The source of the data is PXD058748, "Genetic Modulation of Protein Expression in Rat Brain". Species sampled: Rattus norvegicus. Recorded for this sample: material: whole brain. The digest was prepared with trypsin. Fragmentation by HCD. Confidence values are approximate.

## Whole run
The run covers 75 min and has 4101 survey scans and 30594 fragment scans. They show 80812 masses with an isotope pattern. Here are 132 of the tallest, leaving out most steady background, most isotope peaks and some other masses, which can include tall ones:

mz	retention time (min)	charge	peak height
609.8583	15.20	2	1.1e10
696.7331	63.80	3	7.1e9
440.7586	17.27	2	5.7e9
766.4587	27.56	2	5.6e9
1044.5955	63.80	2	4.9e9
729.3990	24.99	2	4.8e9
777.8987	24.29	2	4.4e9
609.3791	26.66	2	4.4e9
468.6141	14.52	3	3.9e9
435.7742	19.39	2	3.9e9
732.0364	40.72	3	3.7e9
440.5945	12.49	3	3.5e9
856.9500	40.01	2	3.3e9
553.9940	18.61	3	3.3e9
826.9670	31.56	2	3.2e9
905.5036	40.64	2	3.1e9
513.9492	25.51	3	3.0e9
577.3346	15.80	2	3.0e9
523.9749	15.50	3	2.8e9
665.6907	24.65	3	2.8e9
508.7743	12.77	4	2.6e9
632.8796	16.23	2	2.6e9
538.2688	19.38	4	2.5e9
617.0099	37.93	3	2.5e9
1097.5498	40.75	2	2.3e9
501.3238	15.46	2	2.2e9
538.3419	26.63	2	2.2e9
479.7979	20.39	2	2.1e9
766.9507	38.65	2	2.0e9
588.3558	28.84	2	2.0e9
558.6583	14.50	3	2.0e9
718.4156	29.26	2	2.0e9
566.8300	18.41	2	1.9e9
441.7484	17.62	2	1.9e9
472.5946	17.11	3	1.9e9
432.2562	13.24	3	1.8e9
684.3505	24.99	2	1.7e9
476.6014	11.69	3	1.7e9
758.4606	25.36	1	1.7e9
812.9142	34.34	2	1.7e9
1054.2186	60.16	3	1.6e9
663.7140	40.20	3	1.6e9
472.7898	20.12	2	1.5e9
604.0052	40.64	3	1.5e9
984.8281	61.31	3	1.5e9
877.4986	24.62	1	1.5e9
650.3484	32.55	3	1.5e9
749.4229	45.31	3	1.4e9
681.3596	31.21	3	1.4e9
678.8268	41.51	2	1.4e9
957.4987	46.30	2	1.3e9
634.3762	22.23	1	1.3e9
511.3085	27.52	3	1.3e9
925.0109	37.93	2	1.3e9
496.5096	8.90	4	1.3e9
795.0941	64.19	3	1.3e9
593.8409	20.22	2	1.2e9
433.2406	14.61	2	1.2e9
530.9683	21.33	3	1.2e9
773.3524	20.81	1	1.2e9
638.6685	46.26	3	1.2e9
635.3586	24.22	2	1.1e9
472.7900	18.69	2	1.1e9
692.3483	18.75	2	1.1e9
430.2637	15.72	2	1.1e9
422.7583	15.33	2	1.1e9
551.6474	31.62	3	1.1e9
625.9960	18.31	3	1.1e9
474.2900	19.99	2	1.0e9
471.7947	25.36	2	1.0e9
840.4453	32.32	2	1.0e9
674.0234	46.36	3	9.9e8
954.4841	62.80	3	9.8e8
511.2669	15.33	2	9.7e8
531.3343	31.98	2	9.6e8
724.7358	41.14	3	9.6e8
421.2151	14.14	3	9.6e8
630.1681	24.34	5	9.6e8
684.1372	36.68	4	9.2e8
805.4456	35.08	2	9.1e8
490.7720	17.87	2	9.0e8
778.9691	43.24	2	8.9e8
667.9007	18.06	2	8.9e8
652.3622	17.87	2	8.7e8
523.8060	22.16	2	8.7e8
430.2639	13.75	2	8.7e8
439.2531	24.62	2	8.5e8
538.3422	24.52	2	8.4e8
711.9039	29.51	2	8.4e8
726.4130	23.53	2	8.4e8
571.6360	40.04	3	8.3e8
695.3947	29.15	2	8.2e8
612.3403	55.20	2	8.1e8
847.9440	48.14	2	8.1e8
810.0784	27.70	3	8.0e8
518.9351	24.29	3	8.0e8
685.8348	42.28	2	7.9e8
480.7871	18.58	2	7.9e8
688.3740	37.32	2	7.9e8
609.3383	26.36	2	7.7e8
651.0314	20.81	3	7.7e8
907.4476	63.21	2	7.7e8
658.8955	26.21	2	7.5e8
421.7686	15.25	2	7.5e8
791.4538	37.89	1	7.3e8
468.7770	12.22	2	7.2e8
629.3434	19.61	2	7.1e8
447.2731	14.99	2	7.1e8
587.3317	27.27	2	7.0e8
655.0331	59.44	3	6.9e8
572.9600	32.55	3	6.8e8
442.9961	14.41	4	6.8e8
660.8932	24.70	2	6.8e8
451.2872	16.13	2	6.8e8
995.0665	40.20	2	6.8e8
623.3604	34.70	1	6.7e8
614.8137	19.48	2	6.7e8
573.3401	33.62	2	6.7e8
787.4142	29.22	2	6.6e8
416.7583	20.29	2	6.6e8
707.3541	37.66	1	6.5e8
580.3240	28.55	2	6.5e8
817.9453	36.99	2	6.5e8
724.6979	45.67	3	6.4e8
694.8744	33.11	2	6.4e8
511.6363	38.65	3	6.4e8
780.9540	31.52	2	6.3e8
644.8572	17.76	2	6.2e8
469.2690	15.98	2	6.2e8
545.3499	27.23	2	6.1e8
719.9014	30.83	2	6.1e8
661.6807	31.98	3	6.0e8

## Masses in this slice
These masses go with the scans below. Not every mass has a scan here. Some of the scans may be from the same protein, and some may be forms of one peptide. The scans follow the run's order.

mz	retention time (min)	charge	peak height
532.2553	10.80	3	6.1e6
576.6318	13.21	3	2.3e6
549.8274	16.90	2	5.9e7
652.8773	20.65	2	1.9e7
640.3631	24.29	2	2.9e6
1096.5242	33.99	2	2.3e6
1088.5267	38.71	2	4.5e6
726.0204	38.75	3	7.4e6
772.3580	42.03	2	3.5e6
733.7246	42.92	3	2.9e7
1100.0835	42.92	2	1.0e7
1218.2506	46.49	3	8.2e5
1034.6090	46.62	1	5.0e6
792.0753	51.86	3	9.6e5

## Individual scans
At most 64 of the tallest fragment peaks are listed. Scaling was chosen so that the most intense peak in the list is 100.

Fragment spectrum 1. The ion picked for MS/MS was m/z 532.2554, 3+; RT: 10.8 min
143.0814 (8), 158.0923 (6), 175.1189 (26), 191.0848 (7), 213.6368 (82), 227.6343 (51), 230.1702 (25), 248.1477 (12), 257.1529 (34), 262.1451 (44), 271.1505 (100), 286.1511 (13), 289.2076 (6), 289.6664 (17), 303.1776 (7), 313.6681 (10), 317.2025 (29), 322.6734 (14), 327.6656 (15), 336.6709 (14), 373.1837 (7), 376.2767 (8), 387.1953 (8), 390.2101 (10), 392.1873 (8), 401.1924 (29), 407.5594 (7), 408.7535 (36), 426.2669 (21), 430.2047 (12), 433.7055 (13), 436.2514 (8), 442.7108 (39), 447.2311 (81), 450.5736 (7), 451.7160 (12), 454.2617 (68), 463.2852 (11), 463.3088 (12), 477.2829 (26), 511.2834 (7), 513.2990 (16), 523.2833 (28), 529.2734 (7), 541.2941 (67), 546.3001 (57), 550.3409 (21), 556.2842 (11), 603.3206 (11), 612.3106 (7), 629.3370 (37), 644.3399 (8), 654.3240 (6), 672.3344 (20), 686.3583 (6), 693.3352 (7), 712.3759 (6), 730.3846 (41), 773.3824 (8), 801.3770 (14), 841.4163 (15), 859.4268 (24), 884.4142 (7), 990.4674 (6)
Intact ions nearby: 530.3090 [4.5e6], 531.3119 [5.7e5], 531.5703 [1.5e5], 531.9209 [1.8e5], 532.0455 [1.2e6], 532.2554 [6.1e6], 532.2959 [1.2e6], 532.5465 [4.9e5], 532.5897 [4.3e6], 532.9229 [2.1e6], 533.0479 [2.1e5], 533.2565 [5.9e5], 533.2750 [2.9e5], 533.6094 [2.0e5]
Best candidate: (tmt)-SHSMETM(ox)VGSQR
Confidence: 0.99
Source protein: RAP1 GTPase activating protein 2 (Rap1gap2, A0A8I6AMZ1)
What each peak is: 158.0923 is y1-NH3, 175.1189 is y1, 227.6343 is b2^2+, 230.1702 is tag ion, 262.1451 is b3-H2O^2+, 271.1505 is b3^2+, 286.1511 is y2-NH3, 289.2076 is a1, 303.1776 is y2, 317.2025 is b1, 327.6656 is b4-H2O^2+, 336.6709 is b4^2+, 373.1837 is y3-NH3, 390.2101 is y3, 392.1873 is b5-H2O^2+, 401.1924 is b5^2+, 426.2669 is a2, 430.2047 is y4-NH3, 436.2514 is b2-H2O, 442.7108 is b6-H2O^2+, 447.2311 is y4, 451.7160 is b6^2+, 454.2617 is b2, 513.2990 is a3, 523.2833 is b3-H2O, 529.2734 is y5-NH3, 541.2941 is b3, 546.3001 is y5, 629.3370 is y6-CH4SO, 644.3399 is a4, 654.3240 is b4-H2O, 672.3344 is b4, 693.3352 is y6, 730.3846 is y7-CH4SO, 773.3824 is a5, 801.3770 is b5, 859.4268 is y8-CH4SO, 884.4142 is b6-H2O, 990.4674 is y9-CH4SO

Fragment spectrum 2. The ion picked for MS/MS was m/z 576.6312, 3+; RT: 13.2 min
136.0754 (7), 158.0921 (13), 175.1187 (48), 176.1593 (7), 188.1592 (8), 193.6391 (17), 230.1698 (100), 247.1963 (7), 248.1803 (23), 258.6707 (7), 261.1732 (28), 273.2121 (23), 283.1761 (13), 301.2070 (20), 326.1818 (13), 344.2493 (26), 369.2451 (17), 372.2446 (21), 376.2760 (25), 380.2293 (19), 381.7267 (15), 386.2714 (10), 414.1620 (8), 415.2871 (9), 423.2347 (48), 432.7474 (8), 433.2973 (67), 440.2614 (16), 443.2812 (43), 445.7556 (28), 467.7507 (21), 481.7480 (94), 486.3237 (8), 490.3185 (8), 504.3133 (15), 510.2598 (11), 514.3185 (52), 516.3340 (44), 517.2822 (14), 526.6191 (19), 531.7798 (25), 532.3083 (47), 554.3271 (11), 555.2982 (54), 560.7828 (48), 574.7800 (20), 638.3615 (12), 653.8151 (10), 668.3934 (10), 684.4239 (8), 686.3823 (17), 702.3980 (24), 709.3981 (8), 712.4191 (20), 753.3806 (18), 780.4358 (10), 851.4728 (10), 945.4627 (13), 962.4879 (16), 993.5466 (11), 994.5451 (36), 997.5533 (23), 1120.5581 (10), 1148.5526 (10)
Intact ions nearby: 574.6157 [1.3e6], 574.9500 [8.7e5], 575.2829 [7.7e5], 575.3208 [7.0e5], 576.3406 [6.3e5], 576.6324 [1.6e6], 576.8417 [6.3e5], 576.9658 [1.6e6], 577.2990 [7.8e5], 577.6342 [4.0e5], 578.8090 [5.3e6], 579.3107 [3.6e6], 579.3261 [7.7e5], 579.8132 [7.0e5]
Best candidate: (tmt)-RYPGSGDGEM(ox)GK(tmt)
Confidence: 0.99
Source protein: GDP-mannose 4,6 dehydratase (Gmds, F7FFK9)
What each peak is: 136.0754 is Y immonium, 193.6391 is b1^2+, 230.1698 is tag ion, 376.2760 is y1, 386.2714 is b1, 414.1620 is int(PGSGD), 415.2871 is y2-H2O, 433.2973 is y2, 481.7480 is b7^2+, 510.2598 is b8^2+, 516.3340 is y3-CH4SO, 532.3083 is b2-NH3, 555.2982 is precursor-CH4SO^3+, 574.7800 is b9^2+, 686.3823 is b4-NH3, 702.3980 is y5-CH4SO, 945.4627 is b7-NH3, 962.4879 is b7, 1120.5581 is a9, 1148.5526 is b9

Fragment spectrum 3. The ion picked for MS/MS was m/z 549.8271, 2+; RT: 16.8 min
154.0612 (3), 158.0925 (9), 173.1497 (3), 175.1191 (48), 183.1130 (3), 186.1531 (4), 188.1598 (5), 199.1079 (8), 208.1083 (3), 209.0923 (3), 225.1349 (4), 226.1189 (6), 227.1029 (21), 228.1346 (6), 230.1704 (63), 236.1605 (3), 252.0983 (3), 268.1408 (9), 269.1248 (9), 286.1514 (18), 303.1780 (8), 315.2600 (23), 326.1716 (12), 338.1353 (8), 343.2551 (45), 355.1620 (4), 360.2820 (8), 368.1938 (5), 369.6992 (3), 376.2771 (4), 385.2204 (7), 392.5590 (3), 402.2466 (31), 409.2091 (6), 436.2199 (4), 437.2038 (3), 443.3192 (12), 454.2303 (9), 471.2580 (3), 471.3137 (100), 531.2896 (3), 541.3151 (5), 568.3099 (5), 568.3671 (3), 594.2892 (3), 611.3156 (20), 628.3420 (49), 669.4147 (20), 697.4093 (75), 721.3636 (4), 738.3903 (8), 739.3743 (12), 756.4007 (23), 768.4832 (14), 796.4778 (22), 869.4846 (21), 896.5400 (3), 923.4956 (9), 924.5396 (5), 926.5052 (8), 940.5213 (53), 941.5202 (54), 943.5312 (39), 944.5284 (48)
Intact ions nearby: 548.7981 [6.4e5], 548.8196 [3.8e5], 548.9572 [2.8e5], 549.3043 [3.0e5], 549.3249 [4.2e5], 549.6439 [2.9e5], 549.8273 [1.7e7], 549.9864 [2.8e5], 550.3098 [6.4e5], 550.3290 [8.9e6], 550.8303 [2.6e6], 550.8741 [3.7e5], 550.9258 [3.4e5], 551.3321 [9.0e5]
Best candidate: (tmt)-LQPEVQR
Confidence: 0.99
Source protein: TBC1 domain family member 24 (Tbc1d24, A0A0G2K5B0)
What each peak is: 158.0925 is y1-NH3, 175.1191 is y1, 199.1079 is int(PE-CO), 209.0923 is int(PE-H2O), 226.1189 is int(QP), 227.1029 is int(PE), 228.1346 is int(VQ), 230.1704 is tag ion, 286.1514 is y2-NH3, 303.1780 is y2, 315.2600 is a1, 326.1716 is int(PEV), 343.2551 is b1, 355.1620 is int(QPE), 369.6992 is y6-H2O^2+, 385.2204 is y3-NH3, 402.2466 is y3, 443.3192 is a2, 454.2303 is int(QPEV), 471.3137 is b2, 531.2896 is y4, 541.3151 is precursor-NH3^2+, 568.3671 is b3, 611.3156 is y5-NH3, 628.3420 is y5, 669.4147 is a4, 697.4093 is b4, 738.3903 is y6-H2O, 739.3743 is y6-NH3, 756.4007 is y6, 768.4832 is a5, 796.4778 is b5, 896.5400 is a6, 924.5396 is b6

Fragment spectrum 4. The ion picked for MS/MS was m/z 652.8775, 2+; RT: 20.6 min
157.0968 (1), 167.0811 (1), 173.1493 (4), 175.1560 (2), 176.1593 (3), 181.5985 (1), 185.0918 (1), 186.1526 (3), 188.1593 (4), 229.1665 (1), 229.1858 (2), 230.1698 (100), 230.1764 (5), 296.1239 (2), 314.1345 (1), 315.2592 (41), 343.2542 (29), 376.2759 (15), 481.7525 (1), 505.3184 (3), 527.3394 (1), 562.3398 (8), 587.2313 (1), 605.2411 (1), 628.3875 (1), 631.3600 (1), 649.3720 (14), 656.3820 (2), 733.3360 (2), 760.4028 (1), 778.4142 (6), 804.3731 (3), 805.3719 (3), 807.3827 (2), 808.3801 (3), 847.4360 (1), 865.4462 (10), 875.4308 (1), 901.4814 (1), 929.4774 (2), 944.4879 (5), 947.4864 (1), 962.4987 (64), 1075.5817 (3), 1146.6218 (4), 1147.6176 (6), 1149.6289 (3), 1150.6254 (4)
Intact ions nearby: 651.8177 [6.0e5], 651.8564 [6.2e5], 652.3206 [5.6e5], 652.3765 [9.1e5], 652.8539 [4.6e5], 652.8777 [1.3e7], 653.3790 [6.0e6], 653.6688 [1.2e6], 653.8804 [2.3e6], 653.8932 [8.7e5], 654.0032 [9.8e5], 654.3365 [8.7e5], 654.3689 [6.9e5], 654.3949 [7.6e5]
Best candidate: (tmt)-IPSESGEK(tmt)
Confidence: 0.99
Source protein: Oxysterol-binding protein (Osbp2, D3ZHG4)
What each peak is: 157.0968 is int(PS-CO), 167.0811 is int(PS-H2O), 185.0918 is int(PS), 230.1698 is tag ion, 296.1239 is int(PSE-H2O), 314.1345 is int(PSE), 315.2592 is a1, 343.2542 is b1, 376.2759 is y1, 481.7525 is y7^2+, 505.3184 is y2, 527.3394 is b3, 562.3398 is y3, 587.2313 is int(PSESGE), 628.3875 is a4, 631.3600 is y4-H2O, 649.3720 is y4, 656.3820 is b4, 760.4028 is y5-H2O, 778.4142 is y5, 847.4360 is y6-H2O, 865.4462 is y6, 901.4814 is a7, 929.4774 is b7, 944.4879 is y7-H2O, 962.4987 is y7

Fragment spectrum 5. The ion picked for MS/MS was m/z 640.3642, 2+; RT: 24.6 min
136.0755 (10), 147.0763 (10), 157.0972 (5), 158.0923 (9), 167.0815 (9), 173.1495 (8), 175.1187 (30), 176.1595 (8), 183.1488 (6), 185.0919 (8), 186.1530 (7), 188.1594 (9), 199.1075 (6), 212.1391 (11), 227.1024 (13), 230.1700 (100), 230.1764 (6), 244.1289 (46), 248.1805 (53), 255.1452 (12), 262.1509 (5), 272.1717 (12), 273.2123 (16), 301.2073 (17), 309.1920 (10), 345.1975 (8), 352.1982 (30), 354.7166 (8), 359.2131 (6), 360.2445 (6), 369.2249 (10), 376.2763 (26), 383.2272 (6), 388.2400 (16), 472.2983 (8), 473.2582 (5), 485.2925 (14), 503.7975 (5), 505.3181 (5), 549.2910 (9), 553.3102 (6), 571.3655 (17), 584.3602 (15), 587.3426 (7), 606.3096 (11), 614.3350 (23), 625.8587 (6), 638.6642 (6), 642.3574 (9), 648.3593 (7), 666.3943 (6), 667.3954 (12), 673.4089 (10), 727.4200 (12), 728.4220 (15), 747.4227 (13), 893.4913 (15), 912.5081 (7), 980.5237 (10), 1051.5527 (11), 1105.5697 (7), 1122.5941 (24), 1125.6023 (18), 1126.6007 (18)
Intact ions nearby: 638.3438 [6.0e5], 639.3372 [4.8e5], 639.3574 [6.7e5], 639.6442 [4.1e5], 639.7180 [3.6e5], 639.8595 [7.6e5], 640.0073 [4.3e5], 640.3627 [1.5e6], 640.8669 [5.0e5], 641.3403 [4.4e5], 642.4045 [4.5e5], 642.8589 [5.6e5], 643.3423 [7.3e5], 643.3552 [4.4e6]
Best candidate: (tmt)-ASPELPSPPR
Confidence: 0.99
Source protein: Oxysterol-binding protein (Osbp2, D3ZHG4)
What each peak is: 158.0923 is y1-NH3, 175.1187 is y1, 230.1700 is tag ion, 255.1452 is y2-NH3, 272.1717 is y2, 273.2123 is a1, 301.2073 is b1, 352.1982 is y3-NH3, 360.2445 is a2, 369.2249 is y3, 388.2400 is b2, 485.2925 is b3, 553.3102 is y5, 614.3350 is b4, 666.3943 is y6, 727.4200 is b5, 893.4913 is b7-H2O

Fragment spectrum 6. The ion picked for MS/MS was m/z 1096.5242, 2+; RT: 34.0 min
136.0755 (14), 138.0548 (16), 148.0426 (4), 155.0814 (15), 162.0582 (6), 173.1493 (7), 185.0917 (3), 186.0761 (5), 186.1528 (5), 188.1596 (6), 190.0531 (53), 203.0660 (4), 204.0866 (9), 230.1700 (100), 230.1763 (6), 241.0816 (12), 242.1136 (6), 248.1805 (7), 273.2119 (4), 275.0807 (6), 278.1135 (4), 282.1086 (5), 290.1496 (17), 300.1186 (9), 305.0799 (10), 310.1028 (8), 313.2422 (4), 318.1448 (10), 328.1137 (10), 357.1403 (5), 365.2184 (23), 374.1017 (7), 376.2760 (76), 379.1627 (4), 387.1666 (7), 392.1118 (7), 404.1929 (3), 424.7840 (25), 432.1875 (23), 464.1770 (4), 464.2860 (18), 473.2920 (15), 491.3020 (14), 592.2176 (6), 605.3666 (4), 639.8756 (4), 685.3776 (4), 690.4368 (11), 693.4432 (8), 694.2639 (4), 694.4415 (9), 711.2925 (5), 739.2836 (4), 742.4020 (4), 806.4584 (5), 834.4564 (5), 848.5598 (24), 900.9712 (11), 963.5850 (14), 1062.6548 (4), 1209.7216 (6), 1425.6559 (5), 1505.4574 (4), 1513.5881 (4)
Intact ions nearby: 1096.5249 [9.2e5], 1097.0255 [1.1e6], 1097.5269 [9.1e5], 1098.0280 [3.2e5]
Best candidate: (ac)-M(ox)DSPGYNC(cam)FVDK(tmt)DK(tmt)
Confidence: 0.99
Source protein: TBC1 domain family member 24 (Tbc1d24, A0A0G2K5B0)
What each peak is: 136.0755 is Y immonium, 162.0582 is a1, 190.0531 is b1, 230.1700 is tag ion, 241.0816 is b2-CH4SO, 242.1136 is int(SPG), 282.1086 is int(DSP-H2O), 300.1186 is int(DSP), 305.0799 is b2, 318.1448 is int(PGY), 328.1137 is b3-CH4SO, 357.1403 is int(DSPG), 374.1017 is b3-H2O, 376.2760 is y1, 392.1118 is b3, 432.1875 is int(PGYN), 473.2920 is y2-H2O, 491.3020 is y2, 592.2176 is int(PGYNC(cam)), 685.3776 is y7^2+, 739.2836 is int(PGYNC(cam)F), 742.4020 is y8^2+, 848.5598 is y3, 900.9712 is y11^2+, 963.5850 is y4, 1062.6548 is y5, 1209.7216 is y6

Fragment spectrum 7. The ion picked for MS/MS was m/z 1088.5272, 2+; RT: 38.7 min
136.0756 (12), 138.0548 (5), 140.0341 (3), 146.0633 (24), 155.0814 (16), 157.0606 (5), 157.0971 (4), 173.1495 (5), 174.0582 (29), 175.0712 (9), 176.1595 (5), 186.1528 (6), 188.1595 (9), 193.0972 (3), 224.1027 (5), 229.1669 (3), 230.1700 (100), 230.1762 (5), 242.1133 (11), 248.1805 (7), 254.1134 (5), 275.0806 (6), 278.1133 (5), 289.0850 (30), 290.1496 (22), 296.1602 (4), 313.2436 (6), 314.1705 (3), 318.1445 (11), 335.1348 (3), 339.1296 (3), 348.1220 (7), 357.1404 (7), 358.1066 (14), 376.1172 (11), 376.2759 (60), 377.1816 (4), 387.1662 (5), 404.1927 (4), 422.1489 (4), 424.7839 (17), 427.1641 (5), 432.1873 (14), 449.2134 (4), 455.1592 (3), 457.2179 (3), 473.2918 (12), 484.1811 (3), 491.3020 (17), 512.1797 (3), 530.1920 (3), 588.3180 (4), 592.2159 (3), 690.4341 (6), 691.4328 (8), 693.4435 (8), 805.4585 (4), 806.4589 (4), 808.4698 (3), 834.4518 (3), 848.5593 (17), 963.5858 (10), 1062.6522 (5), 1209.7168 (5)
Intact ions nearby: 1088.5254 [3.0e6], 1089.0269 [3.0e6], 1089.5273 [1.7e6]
Compared with scan 6, the neutral mass is about 15.99 Da lighter. Shared peaks include that scan's y1, y2, y3, y4, y5 and y6. Moved by the same mass: that scan's b1 to 174.0582, b2 to 289.0850, b3 to 376.1172.
Best candidate: (ac)-MDSPGYNC(cam)FVDK(tmt)DK(tmt)
Confidence: 0.99
Source protein: TBC1 domain family member 24 (Tbc1d24, A0A0G2K5B0)
What each peak is: 136.0756 is Y immonium, 146.0633 is a1, 155.0814 is int(PG), 174.0582 is b1, 224.1027 is int(SPG-H2O), 230.1700 is tag ion, 242.1133 is int(SPG), 275.0806 is int(NC(cam)), 278.1133 is int(YN), 289.0850 is b2, 318.1445 is int(PGY), 335.1348 is int(GYN), 348.1220 is a3, 357.1404 is int(DSPG), 358.1066 is b3-H2O, 376.1172 is b3, 376.2759 is y1, 422.1489 is int(NC(cam)F), 432.1873 is int(PGYN), 455.1592 is b4-H2O, 473.2918 is y2-H2O, 491.3020 is y2, 512.1797 is b5-H2O, 530.1920 is b5, 588.3180 is int(DK(tmt)D), 592.2159 is int(PGYNC(cam)), 848.5593 is y3, 963.5858 is y4, 1062.6522 is y5, 1209.7168 is y6

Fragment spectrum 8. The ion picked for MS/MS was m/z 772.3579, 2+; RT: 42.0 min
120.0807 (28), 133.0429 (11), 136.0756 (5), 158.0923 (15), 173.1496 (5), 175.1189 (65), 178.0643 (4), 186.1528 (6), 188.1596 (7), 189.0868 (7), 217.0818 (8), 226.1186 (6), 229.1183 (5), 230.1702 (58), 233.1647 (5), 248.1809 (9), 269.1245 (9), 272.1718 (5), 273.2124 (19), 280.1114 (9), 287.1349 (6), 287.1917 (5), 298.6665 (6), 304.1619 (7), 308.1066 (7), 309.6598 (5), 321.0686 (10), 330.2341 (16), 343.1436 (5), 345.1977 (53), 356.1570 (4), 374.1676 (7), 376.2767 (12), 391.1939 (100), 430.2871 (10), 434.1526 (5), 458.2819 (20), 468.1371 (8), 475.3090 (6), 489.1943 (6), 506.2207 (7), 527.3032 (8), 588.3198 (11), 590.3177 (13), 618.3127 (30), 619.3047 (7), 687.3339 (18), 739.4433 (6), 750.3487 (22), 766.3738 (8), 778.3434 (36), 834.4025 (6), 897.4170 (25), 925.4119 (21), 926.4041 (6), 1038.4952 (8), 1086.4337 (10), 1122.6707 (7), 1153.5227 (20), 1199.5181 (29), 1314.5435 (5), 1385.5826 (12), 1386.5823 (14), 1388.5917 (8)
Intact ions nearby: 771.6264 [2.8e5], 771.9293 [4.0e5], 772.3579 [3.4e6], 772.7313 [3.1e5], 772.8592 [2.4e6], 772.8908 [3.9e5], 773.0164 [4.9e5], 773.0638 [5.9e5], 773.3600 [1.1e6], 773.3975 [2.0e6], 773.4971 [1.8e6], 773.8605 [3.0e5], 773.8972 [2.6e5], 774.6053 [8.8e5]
Best candidate: (tmt)-DLC(cam)C(cam)FLDSER
Confidence: 0.99
Source protein: FOS like 1, AP-1 transcription factor subunit (Ccdc85b, A0A8I6A834)
What each peak is: 120.0807 is F immonium, 133.0429 is C(cam) immonium, 158.0923 is y1-NH3, 175.1189 is y1, 189.0868 is int(SE-CO), 217.0818 is int(SE), 229.1183 is int(LD), 230.1702 is tag ion, 280.1114 is int(C(cam)F-CO), 287.1349 is y2-NH3, 304.1619 is y2, 308.1066 is int(C(cam)F), 321.0686 is int(C(cam)C(cam)), 345.1977 is b1, 374.1676 is y3-NH3, 391.1939 is y3, 430.2871 is a2, 434.1526 is int(LC(cam)C(cam)), 458.2819 is b2, 468.1371 is int(C(cam)C(cam)F), 489.1943 is y4-NH3, 506.2207 is y4, 590.3177 is a3, 618.3127 is b3, 619.3047 is y5, 750.3487 is a4, 766.3738 is y6, 778.3434 is b4, 897.4170 is a5, 925.4119 is b5, 926.4041 is y7, 1038.4952 is b6, 1086.4337 is y8, 1153.5227 is b7, 1199.5181 is y9

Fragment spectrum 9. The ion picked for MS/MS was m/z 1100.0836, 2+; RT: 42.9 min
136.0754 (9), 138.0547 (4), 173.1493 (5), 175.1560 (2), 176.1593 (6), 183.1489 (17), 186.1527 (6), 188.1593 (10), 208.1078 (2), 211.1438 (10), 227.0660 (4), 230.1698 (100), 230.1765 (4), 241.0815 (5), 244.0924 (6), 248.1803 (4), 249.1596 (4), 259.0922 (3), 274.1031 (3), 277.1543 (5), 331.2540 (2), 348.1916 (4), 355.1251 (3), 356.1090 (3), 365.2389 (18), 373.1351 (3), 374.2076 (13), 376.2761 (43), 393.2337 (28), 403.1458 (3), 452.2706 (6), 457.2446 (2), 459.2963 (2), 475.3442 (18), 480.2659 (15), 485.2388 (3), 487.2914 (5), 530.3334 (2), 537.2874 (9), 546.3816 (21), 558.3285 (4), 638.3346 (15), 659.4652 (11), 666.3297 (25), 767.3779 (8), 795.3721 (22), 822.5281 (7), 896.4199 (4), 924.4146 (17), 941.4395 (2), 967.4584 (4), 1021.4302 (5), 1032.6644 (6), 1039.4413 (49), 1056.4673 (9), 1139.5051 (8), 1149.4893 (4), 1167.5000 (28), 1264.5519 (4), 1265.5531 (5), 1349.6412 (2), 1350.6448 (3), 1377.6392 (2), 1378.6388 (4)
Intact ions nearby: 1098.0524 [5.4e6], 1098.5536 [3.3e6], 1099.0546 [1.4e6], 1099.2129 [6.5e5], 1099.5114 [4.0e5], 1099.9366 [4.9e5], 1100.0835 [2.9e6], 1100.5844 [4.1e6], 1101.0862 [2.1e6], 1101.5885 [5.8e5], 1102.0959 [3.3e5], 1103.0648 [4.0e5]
Best candidate: (tmt)-YSGEEEDQPIYLAVK(tmt)
Confidence: 0.99
Source protein: Neudesin (Nenf, Q6IUR5)
What each peak is: 136.0754 is Y immonium, 183.1489 is int(PI-CO), 211.1438 is int(PI), 230.1698 is tag ion, 241.0815 is int(EE-H2O), 244.0924 is int(DQ), 249.1596 is int(IY-CO), 259.0922 is int(EE), 274.1031 is int(SGE), 277.1543 is int(IY), 348.1916 is int(YLA), 355.1251 is int(EDQ-H2O), 365.2389 is a1, 373.1351 is int(EDQ), 374.2076 is int(PIY), 376.2761 is y1, 393.2337 is b1, 403.1458 is int(SGEE), 452.2706 is a2, 475.3442 is y2, 480.2659 is b2, 487.2914 is int(PIYL), 537.2874 is b3, 546.3816 is y3, 558.3285 is int(PIYLA), 638.3346 is a4, 659.4652 is y4, 666.3297 is b4, 767.3779 is a5, 795.3721 is b5, 822.5281 is y5, 896.4199 is a6, 924.4146 is b6, 1021.4302 is b7-H2O, 1032.6644 is y7, 1039.4413 is b7, 1139.5051 is a8, 1149.4893 is b8-H2O, 1167.5000 is b8, 1264.5519 is b9, 1265.5531 is b9 isotope, 1349.6412 is a10, 1377.6392 is b10

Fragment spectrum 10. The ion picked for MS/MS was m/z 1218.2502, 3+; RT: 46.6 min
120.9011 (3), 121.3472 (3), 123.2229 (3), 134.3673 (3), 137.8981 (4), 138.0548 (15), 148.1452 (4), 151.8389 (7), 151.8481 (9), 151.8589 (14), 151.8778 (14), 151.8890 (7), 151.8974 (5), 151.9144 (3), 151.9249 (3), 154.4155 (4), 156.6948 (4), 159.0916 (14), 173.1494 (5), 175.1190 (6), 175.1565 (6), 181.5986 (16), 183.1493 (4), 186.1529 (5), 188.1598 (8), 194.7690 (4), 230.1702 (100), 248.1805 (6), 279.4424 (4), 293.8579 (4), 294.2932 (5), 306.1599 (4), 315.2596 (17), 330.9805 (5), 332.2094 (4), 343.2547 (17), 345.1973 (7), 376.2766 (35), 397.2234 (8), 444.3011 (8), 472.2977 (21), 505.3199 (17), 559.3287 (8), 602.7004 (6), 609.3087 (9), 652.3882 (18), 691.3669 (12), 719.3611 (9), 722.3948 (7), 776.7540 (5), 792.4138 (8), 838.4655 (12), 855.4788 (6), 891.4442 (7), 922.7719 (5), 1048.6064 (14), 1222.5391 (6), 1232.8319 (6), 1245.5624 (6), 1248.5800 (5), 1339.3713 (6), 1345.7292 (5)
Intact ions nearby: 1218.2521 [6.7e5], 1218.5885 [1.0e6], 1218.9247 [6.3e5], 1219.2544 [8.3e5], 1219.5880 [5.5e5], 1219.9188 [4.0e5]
Best candidate: (tmt)-LESC(cam)TAGC(cam)GGEEEK(tmt)ESDGYSPLWFEK(tmt)
Confidence: 0.90
Source protein: Oxysterol-binding protein (Osbp2, D3ZHG4)
What each peak is: 159.0916 is W immonium, 230.1702 is tag ion, 315.2596 is a1, 343.2547 is b1, 376.2766 is y1, 397.2234 is int(PLW), 444.3011 is a2, 472.2977 is b2, 505.3199 is y2, 559.3287 is b3, 652.3882 is y3, 691.3669 is a4, 719.3611 is b4, 838.4655 is y4, 891.4442 is b6, 1048.6064 is y6, 1222.5391 is b10

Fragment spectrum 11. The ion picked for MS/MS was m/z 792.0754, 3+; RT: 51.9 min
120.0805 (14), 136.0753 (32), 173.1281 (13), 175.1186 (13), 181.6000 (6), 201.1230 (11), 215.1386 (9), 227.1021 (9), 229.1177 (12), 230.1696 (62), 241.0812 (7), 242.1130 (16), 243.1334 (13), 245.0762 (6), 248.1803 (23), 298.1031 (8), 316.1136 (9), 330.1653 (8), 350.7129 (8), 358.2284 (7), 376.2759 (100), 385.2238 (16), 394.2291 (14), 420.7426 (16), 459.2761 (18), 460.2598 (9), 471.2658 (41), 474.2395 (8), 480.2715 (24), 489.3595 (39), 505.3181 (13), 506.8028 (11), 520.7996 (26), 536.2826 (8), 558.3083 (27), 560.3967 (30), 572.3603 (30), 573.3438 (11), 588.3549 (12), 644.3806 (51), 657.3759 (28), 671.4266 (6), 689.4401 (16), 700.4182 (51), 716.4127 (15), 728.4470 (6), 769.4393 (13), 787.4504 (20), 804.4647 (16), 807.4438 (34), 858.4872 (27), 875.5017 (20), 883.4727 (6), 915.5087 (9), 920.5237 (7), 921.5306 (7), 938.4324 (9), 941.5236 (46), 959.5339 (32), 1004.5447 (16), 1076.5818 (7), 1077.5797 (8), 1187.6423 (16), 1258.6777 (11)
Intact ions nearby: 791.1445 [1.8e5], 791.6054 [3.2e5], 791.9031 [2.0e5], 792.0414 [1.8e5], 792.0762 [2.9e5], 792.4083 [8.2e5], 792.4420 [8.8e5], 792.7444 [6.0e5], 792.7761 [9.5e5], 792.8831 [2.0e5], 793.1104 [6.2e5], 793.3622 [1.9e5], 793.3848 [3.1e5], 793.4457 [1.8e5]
Best candidate: (tmt)-ETLAYLSSLEEEGAM(ox)EK(tmt)
Confidence: 0.90
Source protein: Huntingtin interacting protein 1 (Hip1, A0ABK0LGQ7)
What each peak is: 136.0753 is Y immonium, 230.1696 is tag ion, 298.1031 is int(EEG-H2O), 316.1136 is int(EEG), 330.1653 is int(SLE), 376.2759 is y1, 460.2598 is b2, 505.3181 is y2, 573.3438 is b3, 588.3549 is y3-CH4SO, 644.3806 is b4, 716.4127 is y5-CH4SO, 807.4438 is b5, 920.5237 is b6, 921.5306 is b6 isotope, 1076.5818 is b8-H2O, 1077.5797 is b8-H2O isotope

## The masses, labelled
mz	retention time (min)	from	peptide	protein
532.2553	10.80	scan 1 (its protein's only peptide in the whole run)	(tmt)-SHSMETM(ox)VGSQR	Rap1gap2 (rests on one peptide)
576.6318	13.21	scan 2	(tmt)-RYPGSGDGEM(ox)GK(tmt)	Gmds
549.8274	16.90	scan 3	(tmt)-LQPEVQR	Tbc1d24
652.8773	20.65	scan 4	(tmt)-IPSESGEK(tmt)	Osbp2
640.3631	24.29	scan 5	(tmt)-ASPELPSPPR	Osbp2
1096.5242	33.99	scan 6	(ac)-M(ox)DSPGYNC(cam)FVDK(tmt)DK(tmt)	Tbc1d24
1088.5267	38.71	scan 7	(ac)-MDSPGYNC(cam)FVDK(tmt)DK(tmt)	Tbc1d24
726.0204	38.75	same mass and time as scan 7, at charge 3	(ac)-MDSPGYNC(cam)FVDK(tmt)DK(tmt)	Tbc1d24
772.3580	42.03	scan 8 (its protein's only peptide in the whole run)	(tmt)-DLC(cam)C(cam)FLDSER	Ccdc85b (rests on one peptide)
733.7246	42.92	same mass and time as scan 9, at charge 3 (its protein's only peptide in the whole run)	(tmt)-YSGEEEDQPIYLAVK(tmt)	Nenf (rests on one peptide)
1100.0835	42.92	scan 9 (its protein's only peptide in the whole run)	(tmt)-YSGEEEDQPIYLAVK(tmt)	Nenf (rests on one peptide)
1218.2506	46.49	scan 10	(tmt)-LESC(cam)TAGC(cam)GGEEEK(tmt)ESDGYSPLWFEK(tmt)	Osbp2
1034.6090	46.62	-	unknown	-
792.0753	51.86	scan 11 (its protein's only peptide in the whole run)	(tmt)-ETLAYLSSLEEEGAM(ox)EK(tmt)	Hip1 (rests on one peptide)

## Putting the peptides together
- Scans 3, 6 and 7: 2 peptides of TBC1 domain family member 24 (Tbc1d24, A0A0G2K5B0). These scans cover residues 1-14 and 435-441 of its 562 residues.
- Scans 4, 5 and 10: 3 peptides of Oxysterol-binding protein (Osbp2, D3ZHG4). These scans cover residues 112-121, 328-335 and 889-914 of its 947 residues.